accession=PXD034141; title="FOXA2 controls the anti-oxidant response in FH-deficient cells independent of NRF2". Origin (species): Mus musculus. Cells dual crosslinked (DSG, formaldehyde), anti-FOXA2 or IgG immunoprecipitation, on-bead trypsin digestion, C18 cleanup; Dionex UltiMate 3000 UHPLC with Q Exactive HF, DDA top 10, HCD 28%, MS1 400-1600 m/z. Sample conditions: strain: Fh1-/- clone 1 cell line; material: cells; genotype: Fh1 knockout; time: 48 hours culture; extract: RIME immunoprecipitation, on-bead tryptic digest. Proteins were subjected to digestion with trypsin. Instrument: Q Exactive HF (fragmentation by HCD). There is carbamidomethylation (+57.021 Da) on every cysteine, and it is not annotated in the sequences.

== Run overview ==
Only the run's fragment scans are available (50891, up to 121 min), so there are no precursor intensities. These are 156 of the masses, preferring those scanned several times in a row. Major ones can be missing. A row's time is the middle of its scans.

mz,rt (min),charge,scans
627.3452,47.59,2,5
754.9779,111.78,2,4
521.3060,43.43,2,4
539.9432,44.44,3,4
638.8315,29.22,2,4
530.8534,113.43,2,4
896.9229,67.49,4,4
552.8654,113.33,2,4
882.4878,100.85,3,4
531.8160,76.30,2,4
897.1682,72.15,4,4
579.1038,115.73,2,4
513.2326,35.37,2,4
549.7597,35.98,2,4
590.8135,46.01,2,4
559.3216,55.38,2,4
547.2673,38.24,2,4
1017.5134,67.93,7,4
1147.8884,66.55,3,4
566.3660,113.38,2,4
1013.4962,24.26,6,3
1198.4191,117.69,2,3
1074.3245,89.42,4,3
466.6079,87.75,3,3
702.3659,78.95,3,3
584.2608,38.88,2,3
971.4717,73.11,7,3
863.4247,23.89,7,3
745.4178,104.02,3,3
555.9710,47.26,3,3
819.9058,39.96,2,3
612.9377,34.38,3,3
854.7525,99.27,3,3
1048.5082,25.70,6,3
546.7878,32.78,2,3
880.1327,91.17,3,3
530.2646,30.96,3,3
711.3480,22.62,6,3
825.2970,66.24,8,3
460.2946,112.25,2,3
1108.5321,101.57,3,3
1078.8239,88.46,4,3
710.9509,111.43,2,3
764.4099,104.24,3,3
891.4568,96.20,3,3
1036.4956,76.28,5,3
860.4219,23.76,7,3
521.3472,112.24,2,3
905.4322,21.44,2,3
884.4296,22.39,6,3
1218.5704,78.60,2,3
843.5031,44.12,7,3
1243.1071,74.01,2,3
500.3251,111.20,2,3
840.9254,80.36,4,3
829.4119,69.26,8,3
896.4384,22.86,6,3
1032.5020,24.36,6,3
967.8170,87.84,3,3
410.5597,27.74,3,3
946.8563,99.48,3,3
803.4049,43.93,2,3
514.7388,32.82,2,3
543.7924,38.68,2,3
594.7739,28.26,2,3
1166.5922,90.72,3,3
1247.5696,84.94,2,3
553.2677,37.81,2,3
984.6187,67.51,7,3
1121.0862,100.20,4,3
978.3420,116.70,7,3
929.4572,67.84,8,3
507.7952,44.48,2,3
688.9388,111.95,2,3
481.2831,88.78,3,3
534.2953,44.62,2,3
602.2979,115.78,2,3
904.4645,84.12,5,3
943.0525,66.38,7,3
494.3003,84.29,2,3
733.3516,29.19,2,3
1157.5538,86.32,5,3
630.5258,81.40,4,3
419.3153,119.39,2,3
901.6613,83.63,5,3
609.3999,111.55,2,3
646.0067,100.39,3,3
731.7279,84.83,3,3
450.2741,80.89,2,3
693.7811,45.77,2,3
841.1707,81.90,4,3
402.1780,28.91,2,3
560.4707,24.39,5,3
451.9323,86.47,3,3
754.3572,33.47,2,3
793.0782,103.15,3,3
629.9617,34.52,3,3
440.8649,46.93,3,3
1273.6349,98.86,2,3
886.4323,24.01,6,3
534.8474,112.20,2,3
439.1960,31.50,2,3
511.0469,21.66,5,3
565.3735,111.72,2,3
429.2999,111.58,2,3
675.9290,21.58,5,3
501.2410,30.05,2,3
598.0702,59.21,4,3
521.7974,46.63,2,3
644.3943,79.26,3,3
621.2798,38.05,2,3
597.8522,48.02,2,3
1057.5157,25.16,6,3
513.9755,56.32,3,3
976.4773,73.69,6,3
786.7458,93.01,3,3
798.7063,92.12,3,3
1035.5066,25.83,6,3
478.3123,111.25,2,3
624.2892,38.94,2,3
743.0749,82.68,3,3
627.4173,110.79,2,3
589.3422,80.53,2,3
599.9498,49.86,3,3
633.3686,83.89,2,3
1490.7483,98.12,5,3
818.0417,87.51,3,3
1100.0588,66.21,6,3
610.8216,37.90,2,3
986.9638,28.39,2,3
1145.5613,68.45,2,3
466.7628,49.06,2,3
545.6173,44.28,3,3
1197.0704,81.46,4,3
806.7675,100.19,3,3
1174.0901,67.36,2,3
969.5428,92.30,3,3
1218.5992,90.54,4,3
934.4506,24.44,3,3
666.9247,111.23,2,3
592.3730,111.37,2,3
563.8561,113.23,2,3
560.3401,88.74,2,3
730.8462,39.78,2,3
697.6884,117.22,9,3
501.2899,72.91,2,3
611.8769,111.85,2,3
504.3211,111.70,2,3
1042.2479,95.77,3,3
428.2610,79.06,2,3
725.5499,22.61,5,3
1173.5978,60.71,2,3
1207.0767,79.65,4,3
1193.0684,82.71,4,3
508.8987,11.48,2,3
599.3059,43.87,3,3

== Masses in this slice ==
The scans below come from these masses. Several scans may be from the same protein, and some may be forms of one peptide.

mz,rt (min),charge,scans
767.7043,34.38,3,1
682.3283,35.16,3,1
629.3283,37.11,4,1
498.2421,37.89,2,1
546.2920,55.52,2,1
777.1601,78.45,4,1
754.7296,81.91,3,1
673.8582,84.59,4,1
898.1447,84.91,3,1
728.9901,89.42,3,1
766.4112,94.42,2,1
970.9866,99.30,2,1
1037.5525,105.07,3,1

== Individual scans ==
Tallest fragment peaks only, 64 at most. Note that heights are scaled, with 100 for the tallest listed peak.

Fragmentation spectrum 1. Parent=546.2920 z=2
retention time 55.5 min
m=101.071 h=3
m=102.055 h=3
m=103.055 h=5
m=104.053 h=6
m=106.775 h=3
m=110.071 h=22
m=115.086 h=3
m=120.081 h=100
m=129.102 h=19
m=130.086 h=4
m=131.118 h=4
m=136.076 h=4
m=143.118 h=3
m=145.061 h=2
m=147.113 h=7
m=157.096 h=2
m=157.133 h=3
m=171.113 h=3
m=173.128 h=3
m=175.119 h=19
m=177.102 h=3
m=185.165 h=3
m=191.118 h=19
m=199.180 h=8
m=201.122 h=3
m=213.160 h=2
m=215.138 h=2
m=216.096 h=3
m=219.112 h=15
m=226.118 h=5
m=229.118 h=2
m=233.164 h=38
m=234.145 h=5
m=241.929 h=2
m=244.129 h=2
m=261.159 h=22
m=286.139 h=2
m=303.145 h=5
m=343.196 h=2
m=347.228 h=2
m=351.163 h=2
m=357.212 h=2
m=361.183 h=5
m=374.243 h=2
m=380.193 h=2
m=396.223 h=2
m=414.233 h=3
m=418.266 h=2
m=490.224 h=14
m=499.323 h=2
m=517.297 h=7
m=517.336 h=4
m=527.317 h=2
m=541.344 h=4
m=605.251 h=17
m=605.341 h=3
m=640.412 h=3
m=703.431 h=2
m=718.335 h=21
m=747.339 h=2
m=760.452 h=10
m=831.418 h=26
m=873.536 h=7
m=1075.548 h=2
Fragment annotation: 175.119 -> y1 +R, 361.183 -> y3 +AD, 490.224 -> y4 +E, 605.251 -> y5 +D, 718.335 -> y6 +I, 831.418 -> y7 +I, 261.159 -> b2 +FL, 374.243 -> b3 +I, 233.164 -> a2, 201.122 -> ID-CO internal, 229.118 -> ID internal, 102.055 -> Imm-E, 120.081 -> Imm-F
Suggested sequence: FLIIDEADR, probability 0.99
Looks chimeric with: FALGSVVAVTK, charge 2, m/z 546.33; its peaks: 147.113 -> y1, 219.112 -> b2, 347.228 -> y3, 418.266 -> y4, 517.336 -> y5, 703.431 -> y7, 760.452 -> y8, 873.536 -> y9

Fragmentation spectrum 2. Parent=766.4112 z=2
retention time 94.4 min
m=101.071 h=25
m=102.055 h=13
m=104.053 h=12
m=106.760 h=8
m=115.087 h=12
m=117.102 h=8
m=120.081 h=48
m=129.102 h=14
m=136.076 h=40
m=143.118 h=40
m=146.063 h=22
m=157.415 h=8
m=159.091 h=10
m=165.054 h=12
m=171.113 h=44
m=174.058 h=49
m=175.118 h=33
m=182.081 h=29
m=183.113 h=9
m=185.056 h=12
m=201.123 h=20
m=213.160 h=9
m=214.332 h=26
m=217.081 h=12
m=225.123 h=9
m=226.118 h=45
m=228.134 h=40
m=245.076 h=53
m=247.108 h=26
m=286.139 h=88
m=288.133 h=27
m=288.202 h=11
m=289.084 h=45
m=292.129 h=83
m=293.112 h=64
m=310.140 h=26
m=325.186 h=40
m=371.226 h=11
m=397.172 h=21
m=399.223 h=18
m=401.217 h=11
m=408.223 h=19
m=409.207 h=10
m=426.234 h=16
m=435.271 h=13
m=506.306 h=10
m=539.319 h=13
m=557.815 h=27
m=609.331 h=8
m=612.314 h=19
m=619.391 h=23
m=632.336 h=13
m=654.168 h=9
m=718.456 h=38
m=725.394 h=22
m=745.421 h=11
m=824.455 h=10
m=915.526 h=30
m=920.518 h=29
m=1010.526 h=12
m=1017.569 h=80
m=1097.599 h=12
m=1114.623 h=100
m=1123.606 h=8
Fragment annotation: 182.081 -> y1 +Y, 310.140 -> y2 +Q, 409.207 -> y3 +V, 171.113 -> b2 +GL, 286.139 -> b3 +D, 399.223 -> b4 +L, 824.455 -> b8, 1010.526 -> b9 +W, 1123.606 -> b10 +I, 292.129 -> y2-H2O, 293.112 -> y2-NH3, 143.118 -> a2, 371.226 -> a4, 325.186 -> PQV internal, 401.217 -> TWI internal, 426.234 -> PQVT internal, 612.314 -> PQVTW internal, 725.394 -> PQVTWI internal, 101.071 -> Imm-Q, 136.076 -> Imm-Y, 159.091 -> Imm-W
Suggested sequence: GLDLPQVTWIVQY, probability 0.99

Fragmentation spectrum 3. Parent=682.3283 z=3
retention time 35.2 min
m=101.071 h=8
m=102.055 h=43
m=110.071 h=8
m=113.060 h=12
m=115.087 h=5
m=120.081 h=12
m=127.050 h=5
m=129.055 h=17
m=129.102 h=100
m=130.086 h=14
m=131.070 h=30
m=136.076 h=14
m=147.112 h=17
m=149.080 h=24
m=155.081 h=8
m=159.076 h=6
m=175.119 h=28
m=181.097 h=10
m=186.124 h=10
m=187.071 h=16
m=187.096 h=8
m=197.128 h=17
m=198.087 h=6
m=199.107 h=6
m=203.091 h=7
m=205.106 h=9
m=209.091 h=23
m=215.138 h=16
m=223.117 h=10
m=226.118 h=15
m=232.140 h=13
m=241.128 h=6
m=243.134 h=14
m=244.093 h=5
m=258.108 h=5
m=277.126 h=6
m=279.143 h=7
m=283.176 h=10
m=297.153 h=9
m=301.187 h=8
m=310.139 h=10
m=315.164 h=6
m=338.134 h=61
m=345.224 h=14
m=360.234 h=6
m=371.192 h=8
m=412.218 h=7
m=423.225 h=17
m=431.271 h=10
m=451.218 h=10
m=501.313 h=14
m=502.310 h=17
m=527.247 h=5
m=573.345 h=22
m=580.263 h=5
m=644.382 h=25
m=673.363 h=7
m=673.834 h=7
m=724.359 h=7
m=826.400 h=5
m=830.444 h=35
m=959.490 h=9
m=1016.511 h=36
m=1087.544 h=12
Fragment annotation: 175.119 -> y1 +R, 360.234 -> y3 +GK, 431.271 -> y4 +A, 502.310 -> y5 +A, 573.345 -> y6 +A, 644.382 -> y7 +A, 830.444 -> y9 +GE, 959.490 -> y10 +E, 1016.511 -> y11 +G, 1087.544 -> y12 +A, 673.834 -> y15^2 +TGT, 724.359 -> y16^2 +T, 209.091 -> b2-H2O, 338.134 -> b3-H2O, 451.218 -> b4-H2O, 580.263 -> b5-H2O, 102.055 -> a1, 199.107 -> a2, 244.093 -> GEG internal, 258.108 -> AGE internal
Suggested sequence: EPELETTGTAGEGEAAAAGKR, probability 0.99

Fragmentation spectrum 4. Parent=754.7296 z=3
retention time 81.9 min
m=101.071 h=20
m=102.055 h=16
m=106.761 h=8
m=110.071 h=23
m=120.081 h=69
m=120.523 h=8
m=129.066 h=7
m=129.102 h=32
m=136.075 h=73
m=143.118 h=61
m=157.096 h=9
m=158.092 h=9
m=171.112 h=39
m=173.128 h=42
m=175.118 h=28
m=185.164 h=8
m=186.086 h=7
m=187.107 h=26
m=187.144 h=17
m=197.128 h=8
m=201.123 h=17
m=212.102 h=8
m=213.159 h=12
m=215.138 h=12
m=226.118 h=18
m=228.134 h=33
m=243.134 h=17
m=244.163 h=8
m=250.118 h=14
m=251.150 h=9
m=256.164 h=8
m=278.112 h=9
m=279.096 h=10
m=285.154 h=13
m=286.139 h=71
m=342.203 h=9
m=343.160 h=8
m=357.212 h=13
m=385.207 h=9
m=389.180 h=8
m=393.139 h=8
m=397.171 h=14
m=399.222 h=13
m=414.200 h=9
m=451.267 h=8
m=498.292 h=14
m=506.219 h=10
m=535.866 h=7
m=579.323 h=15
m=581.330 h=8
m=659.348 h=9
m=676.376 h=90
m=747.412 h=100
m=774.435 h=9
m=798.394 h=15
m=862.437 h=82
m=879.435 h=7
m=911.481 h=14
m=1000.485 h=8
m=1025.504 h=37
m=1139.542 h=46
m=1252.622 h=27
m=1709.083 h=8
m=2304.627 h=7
Fragment annotation: 175.118 -> y1 +R, 451.267 -> y3 +YL, 579.323 -> y4 +Q, 676.376 -> y5 +P, 747.412 -> y6 +A, 862.437 -> y7 +D, 1025.504 -> y8 +Y, 1139.542 -> y9 +N, 1252.622 -> y10 +I, 171.112 -> b2 +GI, 286.139 -> b3 +D, 385.207 -> b4 +V, 798.394 -> b8, 911.481 -> b9 +L, 158.092 -> y1-NH3, 659.348 -> y5-NH3, 143.118 -> a2, 357.212 -> a4, 129.102 -> GV-CO internal, 157.096 -> GV internal, 185.164 -> LV-CO internal, 186.086 -> QG internal, 213.159 -> LV internal, 215.138 -> EL-CO internal, 226.118 -> PQ internal, 228.134 -> VQ internal, 243.134 -> EL internal, 250.118 -> NY-CO internal, 278.112 -> NY internal, 279.096 -> YD internal, 285.154 -> VQG internal, 342.203 -> VEL internal, 343.160 -> DVQ internal, 389.180 -> PQY internal, 393.139 -> NYD internal, 399.222 -> GVEL internal, 414.200 -> QGVE internal, 101.071 -> Imm-Q, 102.055 -> Imm-E, 136.075 -> Imm-Y
Suggested sequence: GIDVQGVELVINYDAPQYLR, probability 0.99

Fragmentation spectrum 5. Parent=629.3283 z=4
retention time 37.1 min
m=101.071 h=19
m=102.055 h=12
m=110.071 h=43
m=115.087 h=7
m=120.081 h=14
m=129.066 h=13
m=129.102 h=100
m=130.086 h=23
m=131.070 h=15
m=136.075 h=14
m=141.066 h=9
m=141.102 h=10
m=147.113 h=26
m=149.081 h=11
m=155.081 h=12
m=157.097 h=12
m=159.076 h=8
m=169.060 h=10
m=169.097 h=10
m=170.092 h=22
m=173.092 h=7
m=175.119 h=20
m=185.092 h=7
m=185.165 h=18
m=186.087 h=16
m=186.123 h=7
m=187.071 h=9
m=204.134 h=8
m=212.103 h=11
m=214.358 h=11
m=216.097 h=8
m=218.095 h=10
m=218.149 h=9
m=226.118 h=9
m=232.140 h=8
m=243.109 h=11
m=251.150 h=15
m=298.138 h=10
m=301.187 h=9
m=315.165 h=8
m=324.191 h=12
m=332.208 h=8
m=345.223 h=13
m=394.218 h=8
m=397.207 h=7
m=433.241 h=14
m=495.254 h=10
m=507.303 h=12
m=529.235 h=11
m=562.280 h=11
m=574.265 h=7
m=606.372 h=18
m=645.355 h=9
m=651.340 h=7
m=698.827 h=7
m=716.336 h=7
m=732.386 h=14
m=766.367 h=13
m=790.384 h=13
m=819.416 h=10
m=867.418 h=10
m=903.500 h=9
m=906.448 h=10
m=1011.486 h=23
Fragment annotation: 147.113 -> y1 +K, 433.241 -> y5, 562.280 -> y6 +E, 732.386 -> y8 +GL, 819.416 -> y9 +S, 906.448 -> y10 +S, 698.827 -> y14^2, 394.218 -> b3 +KQH, 507.303 -> b4 +L, 606.372 -> b5 +V, 903.500 -> b8 +PAE, 129.102 -> y1-H2O, 130.086 -> y1-NH3, 301.187 -> y3-H2O, 120.081 -> b2-H2O^2, 186.087 -> GGA internal, 298.138 -> PAE internal, 397.207 -> VPAE internal, 101.071 -> Imm-Q, 102.055 -> Imm-E, 110.071 -> Imm-H
Suggested sequence: KQHLVPAEVLHSEHSSGLEGGATK via the M+3 peak, probability 0.90

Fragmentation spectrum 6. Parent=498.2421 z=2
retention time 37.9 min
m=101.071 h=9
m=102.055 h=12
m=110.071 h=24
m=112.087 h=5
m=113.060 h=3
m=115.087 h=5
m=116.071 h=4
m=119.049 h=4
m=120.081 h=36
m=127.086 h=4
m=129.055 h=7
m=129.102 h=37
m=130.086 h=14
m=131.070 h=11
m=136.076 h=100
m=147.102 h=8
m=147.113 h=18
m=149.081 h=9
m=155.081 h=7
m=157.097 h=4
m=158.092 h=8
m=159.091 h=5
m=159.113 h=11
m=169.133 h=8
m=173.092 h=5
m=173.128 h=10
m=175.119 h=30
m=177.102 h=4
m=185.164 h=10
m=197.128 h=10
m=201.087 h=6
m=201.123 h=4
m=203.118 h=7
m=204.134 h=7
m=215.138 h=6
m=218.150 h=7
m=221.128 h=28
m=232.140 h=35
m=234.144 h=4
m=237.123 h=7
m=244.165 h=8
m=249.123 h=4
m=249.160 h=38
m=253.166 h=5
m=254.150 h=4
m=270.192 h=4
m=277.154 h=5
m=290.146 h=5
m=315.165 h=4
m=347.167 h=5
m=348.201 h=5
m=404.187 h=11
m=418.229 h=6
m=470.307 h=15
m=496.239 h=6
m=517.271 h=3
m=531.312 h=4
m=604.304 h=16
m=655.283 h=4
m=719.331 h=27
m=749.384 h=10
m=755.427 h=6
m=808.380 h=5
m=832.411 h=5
Fragment annotation: 175.119 -> y1 +R, 232.140 -> y2 +G, 347.167 -> y3 +N[+0.9840], 404.187 -> y4 +G, 517.271 -> y5 +I, 604.304 -> y6 +S, 719.331 -> y7 +D, 832.411 -> y8 +L, 277.154 -> b2 +YL, 158.092 -> y1-NH3, 249.160 -> a2, 112.087 -> Imm-R-NH3, 136.076 -> Imm-Y
Suggested sequence: YLDSIGN[+0.9840]GR, probability 0.99

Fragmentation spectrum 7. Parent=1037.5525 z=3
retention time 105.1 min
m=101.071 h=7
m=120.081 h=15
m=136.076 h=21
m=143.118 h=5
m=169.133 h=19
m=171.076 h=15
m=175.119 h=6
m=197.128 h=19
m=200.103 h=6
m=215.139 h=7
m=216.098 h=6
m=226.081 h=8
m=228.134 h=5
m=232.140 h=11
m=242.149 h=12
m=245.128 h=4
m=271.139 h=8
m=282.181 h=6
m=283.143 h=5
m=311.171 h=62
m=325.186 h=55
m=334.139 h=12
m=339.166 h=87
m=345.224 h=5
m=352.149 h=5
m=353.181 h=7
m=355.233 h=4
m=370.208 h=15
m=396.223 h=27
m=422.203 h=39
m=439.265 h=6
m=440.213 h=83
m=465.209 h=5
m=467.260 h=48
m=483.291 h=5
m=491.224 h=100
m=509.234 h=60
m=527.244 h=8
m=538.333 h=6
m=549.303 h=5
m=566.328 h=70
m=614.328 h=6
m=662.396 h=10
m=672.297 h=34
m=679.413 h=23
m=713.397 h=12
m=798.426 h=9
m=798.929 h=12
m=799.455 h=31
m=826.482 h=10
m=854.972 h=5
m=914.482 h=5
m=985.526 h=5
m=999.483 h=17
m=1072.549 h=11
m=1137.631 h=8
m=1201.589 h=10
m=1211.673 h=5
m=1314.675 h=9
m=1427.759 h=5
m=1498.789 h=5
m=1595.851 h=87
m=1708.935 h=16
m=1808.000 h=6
Fragment annotation: 175.119 -> y1 +R, 232.140 -> y2 +G, 345.224 -> y3 +I, 662.396 -> y6 +GFL, 799.455 -> y7 +H, 914.482 -> y8 +D, 985.526 -> y9 +A, 1072.549 -> y10 +S, 1201.589 -> y11 +E, 1314.675 -> y12 +L, 1427.759 -> y13 +L, 1498.789 -> y14 +A, 1595.851 -> y15 +P, 798.426 -> y15^2, 1708.935 -> y16 +I, 854.972 -> y16^2, 1808.000 -> y17 +V, 1137.631 -> y22^2, 226.081 -> b3 +AN[-17.0265]G, 339.166 -> b4 +I, 440.213 -> b5 +T, 527.244 -> b6 +S, 422.203 -> b5-H2O, 509.234 -> b6-H2O, 672.297 -> b7-H2O, 311.171 -> a4, 169.133 -> PV-CO internal, 197.128 -> PV internal, 200.103 -> QA internal, 215.139 -> IT internal, 228.134 -> VQ internal, 242.149 -> AAV internal, 245.128 -> FP internal, 271.139 -> QAA internal, 282.181 -> IPA internal, 325.186 -> PVQ internal, 334.139 -> TSY-H2O internal, 352.149 -> TSY internal, 355.233 -> AAVI internal, 370.208 -> VQAA internal, 396.223 -> PVQA internal, 467.260 -> PVQAA internal, 566.328 -> PVQAAV internal, 101.071 -> Imm-Q, 120.081 -> Imm-F, 136.076 -> Imm-Y, 798.929 -> y15^2 isotope
Suggested sequence: AN[-17.0265]GITSYFPVQAAVIPALLESADHGFLIGR, probability 0.70 or other, probability 0.30

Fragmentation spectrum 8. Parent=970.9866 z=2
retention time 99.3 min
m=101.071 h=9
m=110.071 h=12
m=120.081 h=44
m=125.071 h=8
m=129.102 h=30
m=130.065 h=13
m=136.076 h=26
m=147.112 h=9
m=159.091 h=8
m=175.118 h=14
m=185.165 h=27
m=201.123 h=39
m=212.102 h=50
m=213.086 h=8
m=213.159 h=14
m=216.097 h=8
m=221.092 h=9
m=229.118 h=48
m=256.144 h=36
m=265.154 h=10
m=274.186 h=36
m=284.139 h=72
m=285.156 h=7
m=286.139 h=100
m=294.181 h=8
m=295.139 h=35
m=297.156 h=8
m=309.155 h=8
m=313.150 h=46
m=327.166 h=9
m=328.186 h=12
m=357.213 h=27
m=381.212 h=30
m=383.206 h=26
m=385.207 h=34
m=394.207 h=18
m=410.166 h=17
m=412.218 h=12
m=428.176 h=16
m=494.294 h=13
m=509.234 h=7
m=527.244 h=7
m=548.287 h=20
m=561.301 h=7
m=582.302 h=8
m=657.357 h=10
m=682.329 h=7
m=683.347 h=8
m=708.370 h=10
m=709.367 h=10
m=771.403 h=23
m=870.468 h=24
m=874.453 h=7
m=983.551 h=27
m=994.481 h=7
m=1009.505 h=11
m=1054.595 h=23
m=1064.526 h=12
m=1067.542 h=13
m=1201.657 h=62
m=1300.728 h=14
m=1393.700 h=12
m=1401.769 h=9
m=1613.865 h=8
Fragment annotation: 265.154 -> y2 +VF, 548.287 -> y4 +PW, 874.453 -> y7 +PTQ, 229.118 -> b2 +DL, 286.139 -> b3 +G, 385.207 -> b4 +V, 1067.542 -> b10, 1393.700 -> b13 +PTQ, 994.481 -> y8-NH3, 201.123 -> a2, 357.213 -> a4, 309.155 -> PTQ-H2O internal, 327.166 -> PTQ internal, 328.186 -> VLD internal, 383.206 -> PWV internal, 709.367 -> PTQPWV internal, 101.071 -> Imm-Q, 110.071 -> Imm-H, 120.081 -> Imm-F, 159.091 -> Imm-W
Suggested sequence: DLGVLDVAFHPTQPWVF, probability 0.45 or other, probability 0.55

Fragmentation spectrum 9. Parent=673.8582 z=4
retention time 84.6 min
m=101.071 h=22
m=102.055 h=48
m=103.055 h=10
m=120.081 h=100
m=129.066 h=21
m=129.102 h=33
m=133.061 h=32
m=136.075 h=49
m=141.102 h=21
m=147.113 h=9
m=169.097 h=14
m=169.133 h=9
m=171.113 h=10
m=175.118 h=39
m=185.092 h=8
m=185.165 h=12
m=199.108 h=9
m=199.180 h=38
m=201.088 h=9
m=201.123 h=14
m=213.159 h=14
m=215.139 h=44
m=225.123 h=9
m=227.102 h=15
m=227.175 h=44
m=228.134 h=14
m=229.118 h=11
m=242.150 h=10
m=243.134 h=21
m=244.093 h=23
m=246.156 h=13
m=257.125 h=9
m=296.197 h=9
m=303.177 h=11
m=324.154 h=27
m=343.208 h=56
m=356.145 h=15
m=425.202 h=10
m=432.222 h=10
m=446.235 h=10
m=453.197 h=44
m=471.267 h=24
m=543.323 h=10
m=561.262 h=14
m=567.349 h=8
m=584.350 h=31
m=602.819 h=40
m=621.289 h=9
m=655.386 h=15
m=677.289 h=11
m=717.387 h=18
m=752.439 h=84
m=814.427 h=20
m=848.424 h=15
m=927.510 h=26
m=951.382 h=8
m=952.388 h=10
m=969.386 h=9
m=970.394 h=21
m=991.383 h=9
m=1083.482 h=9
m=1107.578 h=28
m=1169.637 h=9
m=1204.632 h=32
Fragment annotation: 175.118 -> y1 +R, 246.156 -> y2 +A, 343.208 -> y3 +P, 471.267 -> y4 +Q, 584.350 -> y5 +L, 655.386 -> y6 +A, 752.439 -> y7 +P, 1107.578 -> y10 +PEE, 1204.632 -> y11 +P, 602.819 -> y11^2, 227.175 -> b2 +LL, 814.427 -> b8, 927.510 -> b9 +L, 1169.637 -> b11 +LE, 199.180 -> a2, 141.102 -> PA-CO internal, 169.097 -> PA internal, 171.113 -> TP-CO internal, 185.165 -> LV-CO internal, 199.108 -> TP internal, 201.088 -> EA internal, 213.159 -> LV internal, 215.139 -> LE-CO internal, 225.123 -> LE-H2O internal, 227.102 -> PE internal, 242.150 -> QL internal, 243.134 -> LE internal, 244.093 -> DQ internal, 324.154 -> PPE internal, 356.145 -> PEE internal, 425.202 -> TPPE internal, 453.197 -> PPEE internal, 621.289 -> PPEEPA internal, 101.071 -> Imm-Q, 102.055 -> Imm-E, 120.081 -> Imm-F
Suggested sequence: LLVGSTDQLLEAFTPPEEPALQPAR, probability 0.99

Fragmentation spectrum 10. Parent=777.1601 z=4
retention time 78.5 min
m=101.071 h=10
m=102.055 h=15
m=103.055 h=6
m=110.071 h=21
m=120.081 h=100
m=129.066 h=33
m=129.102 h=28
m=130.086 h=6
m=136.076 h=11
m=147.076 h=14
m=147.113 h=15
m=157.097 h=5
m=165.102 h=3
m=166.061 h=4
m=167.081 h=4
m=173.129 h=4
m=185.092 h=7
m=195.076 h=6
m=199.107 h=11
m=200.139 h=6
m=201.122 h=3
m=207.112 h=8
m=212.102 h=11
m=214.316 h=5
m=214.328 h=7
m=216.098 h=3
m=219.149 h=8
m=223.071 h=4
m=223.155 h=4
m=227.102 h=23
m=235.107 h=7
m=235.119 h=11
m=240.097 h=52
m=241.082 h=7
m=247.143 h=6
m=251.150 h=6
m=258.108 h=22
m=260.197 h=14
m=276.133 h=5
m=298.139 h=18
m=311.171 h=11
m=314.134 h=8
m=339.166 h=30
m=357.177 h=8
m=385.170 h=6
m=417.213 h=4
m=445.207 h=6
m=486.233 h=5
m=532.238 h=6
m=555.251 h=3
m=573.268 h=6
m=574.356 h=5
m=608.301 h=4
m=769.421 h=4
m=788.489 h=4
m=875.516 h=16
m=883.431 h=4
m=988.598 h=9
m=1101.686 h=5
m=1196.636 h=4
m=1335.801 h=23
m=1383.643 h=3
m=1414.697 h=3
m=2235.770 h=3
Fragment annotation: 147.113 -> y1 +K, 260.197 -> y2 +L, 574.356 -> y5 +NTV, 788.489 -> y7 +TI, 875.516 -> y8 +S, 988.598 -> y9 +I, 1101.686 -> y10 +L, 1335.801 -> y12 +PH, 258.108 -> b2 +EQ, 357.177 -> b3 +V, 129.102 -> y1-H2O, 130.086 -> y1-NH3, 240.097 -> b2-H2O, 241.082 -> b2-NH3, 339.166 -> b3-H2O, 486.233 -> b4-H2O, 573.268 -> b5-H2O, 102.055 -> a1, 157.097 -> SP-CO internal, 167.081 -> SP-H2O internal, 173.129 -> IS-CO internal, 185.092 -> SP internal, 199.107 -> PE-CO internal, 201.122 -> IS internal, 207.112 -> FS-CO internal, 216.098 -> NT internal, 219.149 -> VF-CO internal, 223.155 -> LH-CO internal, 227.102 -> PE internal, 235.107 -> FS internal, 235.119 -> HP internal, 247.143 -> VF internal, 251.150 -> LH internal, 276.133 -> FQ internal, 298.139 -> PEA internal, 314.134 -> SPE internal, 385.170 -> SPEA internal, 445.207 -> PEAF internal, 101.071 -> Imm-Q, 110.071 -> Imm-H, 120.081 -> Imm-F
Suggested sequence: EQVFSPEAFQELDLHPHLISTINTVLK, probability 0.90

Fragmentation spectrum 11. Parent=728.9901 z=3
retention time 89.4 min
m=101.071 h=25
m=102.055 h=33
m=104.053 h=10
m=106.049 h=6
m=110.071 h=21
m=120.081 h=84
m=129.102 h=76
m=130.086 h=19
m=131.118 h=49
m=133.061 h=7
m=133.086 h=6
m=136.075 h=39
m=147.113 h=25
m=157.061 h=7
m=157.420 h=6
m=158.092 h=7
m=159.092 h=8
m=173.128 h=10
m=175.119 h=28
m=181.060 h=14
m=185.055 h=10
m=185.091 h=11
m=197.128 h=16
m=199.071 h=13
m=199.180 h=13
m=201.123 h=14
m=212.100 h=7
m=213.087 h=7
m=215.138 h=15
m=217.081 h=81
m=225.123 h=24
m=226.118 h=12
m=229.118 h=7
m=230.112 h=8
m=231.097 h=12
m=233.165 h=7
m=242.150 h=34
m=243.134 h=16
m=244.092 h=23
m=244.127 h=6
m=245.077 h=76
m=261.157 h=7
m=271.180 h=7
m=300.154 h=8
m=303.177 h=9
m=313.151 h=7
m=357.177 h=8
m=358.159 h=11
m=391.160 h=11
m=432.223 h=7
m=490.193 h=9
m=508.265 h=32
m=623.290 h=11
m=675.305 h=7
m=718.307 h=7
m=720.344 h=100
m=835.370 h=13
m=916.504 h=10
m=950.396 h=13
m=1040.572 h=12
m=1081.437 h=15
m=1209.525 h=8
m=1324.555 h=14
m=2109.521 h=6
Fragment annotation: 175.119 -> y1 +R, 508.265 -> y3 +FW, 623.290 -> y4 +D, 720.344 -> y5 +P, 835.370 -> y6 +D, 950.396 -> y7 +D, 1081.437 -> y8 +M, 1209.525 -> y9 +K, 1324.555 -> y10 +D, 245.077 -> b2 +DE, 358.159 -> b3 +L, 158.092 -> y1-NH3, 217.081 -> a2, 185.091 -> DP-CO internal, 201.123 -> LD-CO internal, 213.087 -> DP internal, 215.138 -> EL-CO internal, 225.123 -> EL-H2O internal, 229.118 -> LD internal, 233.165 -> FL-CO internal, 243.134 -> EL internal, 244.092 -> DQ internal, 244.127 -> DK internal, 261.157 -> FL internal, 357.177 -> LDQ internal, 391.160 -> DQF internal, 490.193 -> DKMD internal, 101.071 -> Imm-Q, 102.055 -> Imm-E, 104.053 -> Imm-M, 120.081 -> Imm-F, 159.092 -> Imm-W
Suggested sequence: DELDQFLDKMDDPDFWR, probability 0.99

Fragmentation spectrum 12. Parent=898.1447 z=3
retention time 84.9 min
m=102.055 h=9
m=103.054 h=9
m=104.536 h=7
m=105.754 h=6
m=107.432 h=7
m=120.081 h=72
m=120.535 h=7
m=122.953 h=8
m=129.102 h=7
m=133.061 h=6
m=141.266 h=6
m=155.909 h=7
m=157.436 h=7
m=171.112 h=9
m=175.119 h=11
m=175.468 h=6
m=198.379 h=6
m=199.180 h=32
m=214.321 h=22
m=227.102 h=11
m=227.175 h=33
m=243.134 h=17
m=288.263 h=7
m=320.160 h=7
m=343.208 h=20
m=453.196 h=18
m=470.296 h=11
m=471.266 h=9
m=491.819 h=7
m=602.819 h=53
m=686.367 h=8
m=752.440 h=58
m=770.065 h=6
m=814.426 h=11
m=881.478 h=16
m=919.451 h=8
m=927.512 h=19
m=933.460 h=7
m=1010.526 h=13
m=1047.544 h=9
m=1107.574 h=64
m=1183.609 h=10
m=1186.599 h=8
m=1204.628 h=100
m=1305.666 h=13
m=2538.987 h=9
The same neutral mass as scan 9, at another charge and at about the same time. Recurring here: scan 9's b9, y1, y3, y4, y7, y10, y11 and y11^2.
Fragment annotation: 175.119 -> y1 +R, 343.208 -> y3 +PA, 471.266 -> y4 +Q, 752.440 -> y7 +PAL, 881.478 -> y8 +E, 1010.526 -> y9 +E, 1107.574 -> y10 +P, 1204.628 -> y11 +P, 602.819 -> y11^2, 1305.666 -> y12 +T, 227.175 -> b2 +LL, 470.296 -> b5 +VGS, 686.367 -> b7 +TD, 814.426 -> b8 +Q, 927.512 -> b9 +L, 199.180 -> a2, 227.102 -> PE internal, 243.134 -> LE internal, 320.160 -> AFT internal, 453.196 -> PPEE internal, 102.055 -> Imm-E, 120.081 -> Imm-F
Suggested sequence: LLVGSTDQLLEAFTPPEEPALQPAR, probability 0.99

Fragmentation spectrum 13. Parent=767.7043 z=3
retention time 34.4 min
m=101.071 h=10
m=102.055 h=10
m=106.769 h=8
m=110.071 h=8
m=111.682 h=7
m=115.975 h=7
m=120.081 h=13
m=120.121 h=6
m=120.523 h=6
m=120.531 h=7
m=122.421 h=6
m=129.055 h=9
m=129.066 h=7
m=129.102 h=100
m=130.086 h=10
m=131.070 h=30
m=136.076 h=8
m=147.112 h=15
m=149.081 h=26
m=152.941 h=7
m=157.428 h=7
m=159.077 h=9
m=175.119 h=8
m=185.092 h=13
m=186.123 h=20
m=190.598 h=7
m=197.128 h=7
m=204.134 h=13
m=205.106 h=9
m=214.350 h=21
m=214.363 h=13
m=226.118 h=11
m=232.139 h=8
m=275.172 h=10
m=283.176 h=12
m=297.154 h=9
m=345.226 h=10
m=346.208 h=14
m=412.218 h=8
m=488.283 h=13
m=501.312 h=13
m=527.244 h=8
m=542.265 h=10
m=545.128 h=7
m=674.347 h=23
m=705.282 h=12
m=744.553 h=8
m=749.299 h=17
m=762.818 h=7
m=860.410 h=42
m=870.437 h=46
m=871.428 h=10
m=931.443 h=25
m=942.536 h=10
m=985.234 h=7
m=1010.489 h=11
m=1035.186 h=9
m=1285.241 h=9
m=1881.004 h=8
Fragment annotation: 147.112 -> y1 +K, 204.134 -> y2 +G, 275.172 -> y3 +A, 346.208 -> y4 +A, 488.283 -> y6 +AA, 674.347 -> y8 +GE, 860.410 -> y10 +GE, 931.443 -> y11 +A, 542.265 -> b4, 1010.489 -> b8, 129.102 -> y1-H2O, 130.086 -> y1-NH3, 186.123 -> y2-H2O, 101.071 -> a1, 102.055 -> Imm-E
Suggested sequence: QQREPELETTGTAGEGEAAAAGK, probability 0.90

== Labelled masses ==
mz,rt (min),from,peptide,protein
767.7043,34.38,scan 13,QQREPELETTGTAGEGEAAAAGK,Ddx51
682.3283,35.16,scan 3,EPELETTGTAGEGEAAAAGKR,Ddx51
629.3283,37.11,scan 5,KQHLVPAEVLHSEHSSGLEGGATK via the M+3 peak,Ddx31
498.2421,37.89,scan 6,YLDSIGN[+0.9840]GR,Ddx31
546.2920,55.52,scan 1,FLIIDEADR,Ddx51
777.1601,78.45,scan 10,EQVFSPEAFQELDLHPHLISTINTVLK,Ddx31
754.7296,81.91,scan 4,GIDVQGVELVINYDAPQYLR,Ddx51
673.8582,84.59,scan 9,LLVGSTDQLLEAFTPPEEPALQPAR,Bop1
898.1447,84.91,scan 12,LLVGSTDQLLEAFTPPEEPALQPAR,Bop1
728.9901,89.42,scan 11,DELDQFLDKMDDPDFWR,Bop1
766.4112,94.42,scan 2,GLDLPQVTWIVQY,Ddx31
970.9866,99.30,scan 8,DLGVLDVAFHPTQPWVF (only a guess),"Bop1, if the peptide is right"
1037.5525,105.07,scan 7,AN[-17.0265]GITSYFPVQAAVIPALLESADHGFLIGR (uncertain),"Ddx51, if the peptide is right"

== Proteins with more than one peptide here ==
- Scans 1, 3, 4 and 13: 4 peptides of ATP-dependent RNA helicase DDX51 (Ddx51, Q6P9R1). These scans cover residues 43-66, 339-347 and 541-560 of its 639 residues. Scan 7 may belong here too.
- Scans 2, 5, 6 and 10: 4 peptides of ATP-dependent DNA helicase DDX31 (Ddx31, Q6NZQ2). These scans cover residues 57-65, 97-123, 455-467 and 642-665 of its 687 residues.
- Scans 9, 11 and 12: 2 peptides of Ribosome biogenesis protein BOP1 (Bop1, P97452). These scans cover residues 153-169 and 476-500 of its 732 residues. Scan 8 may belong here too.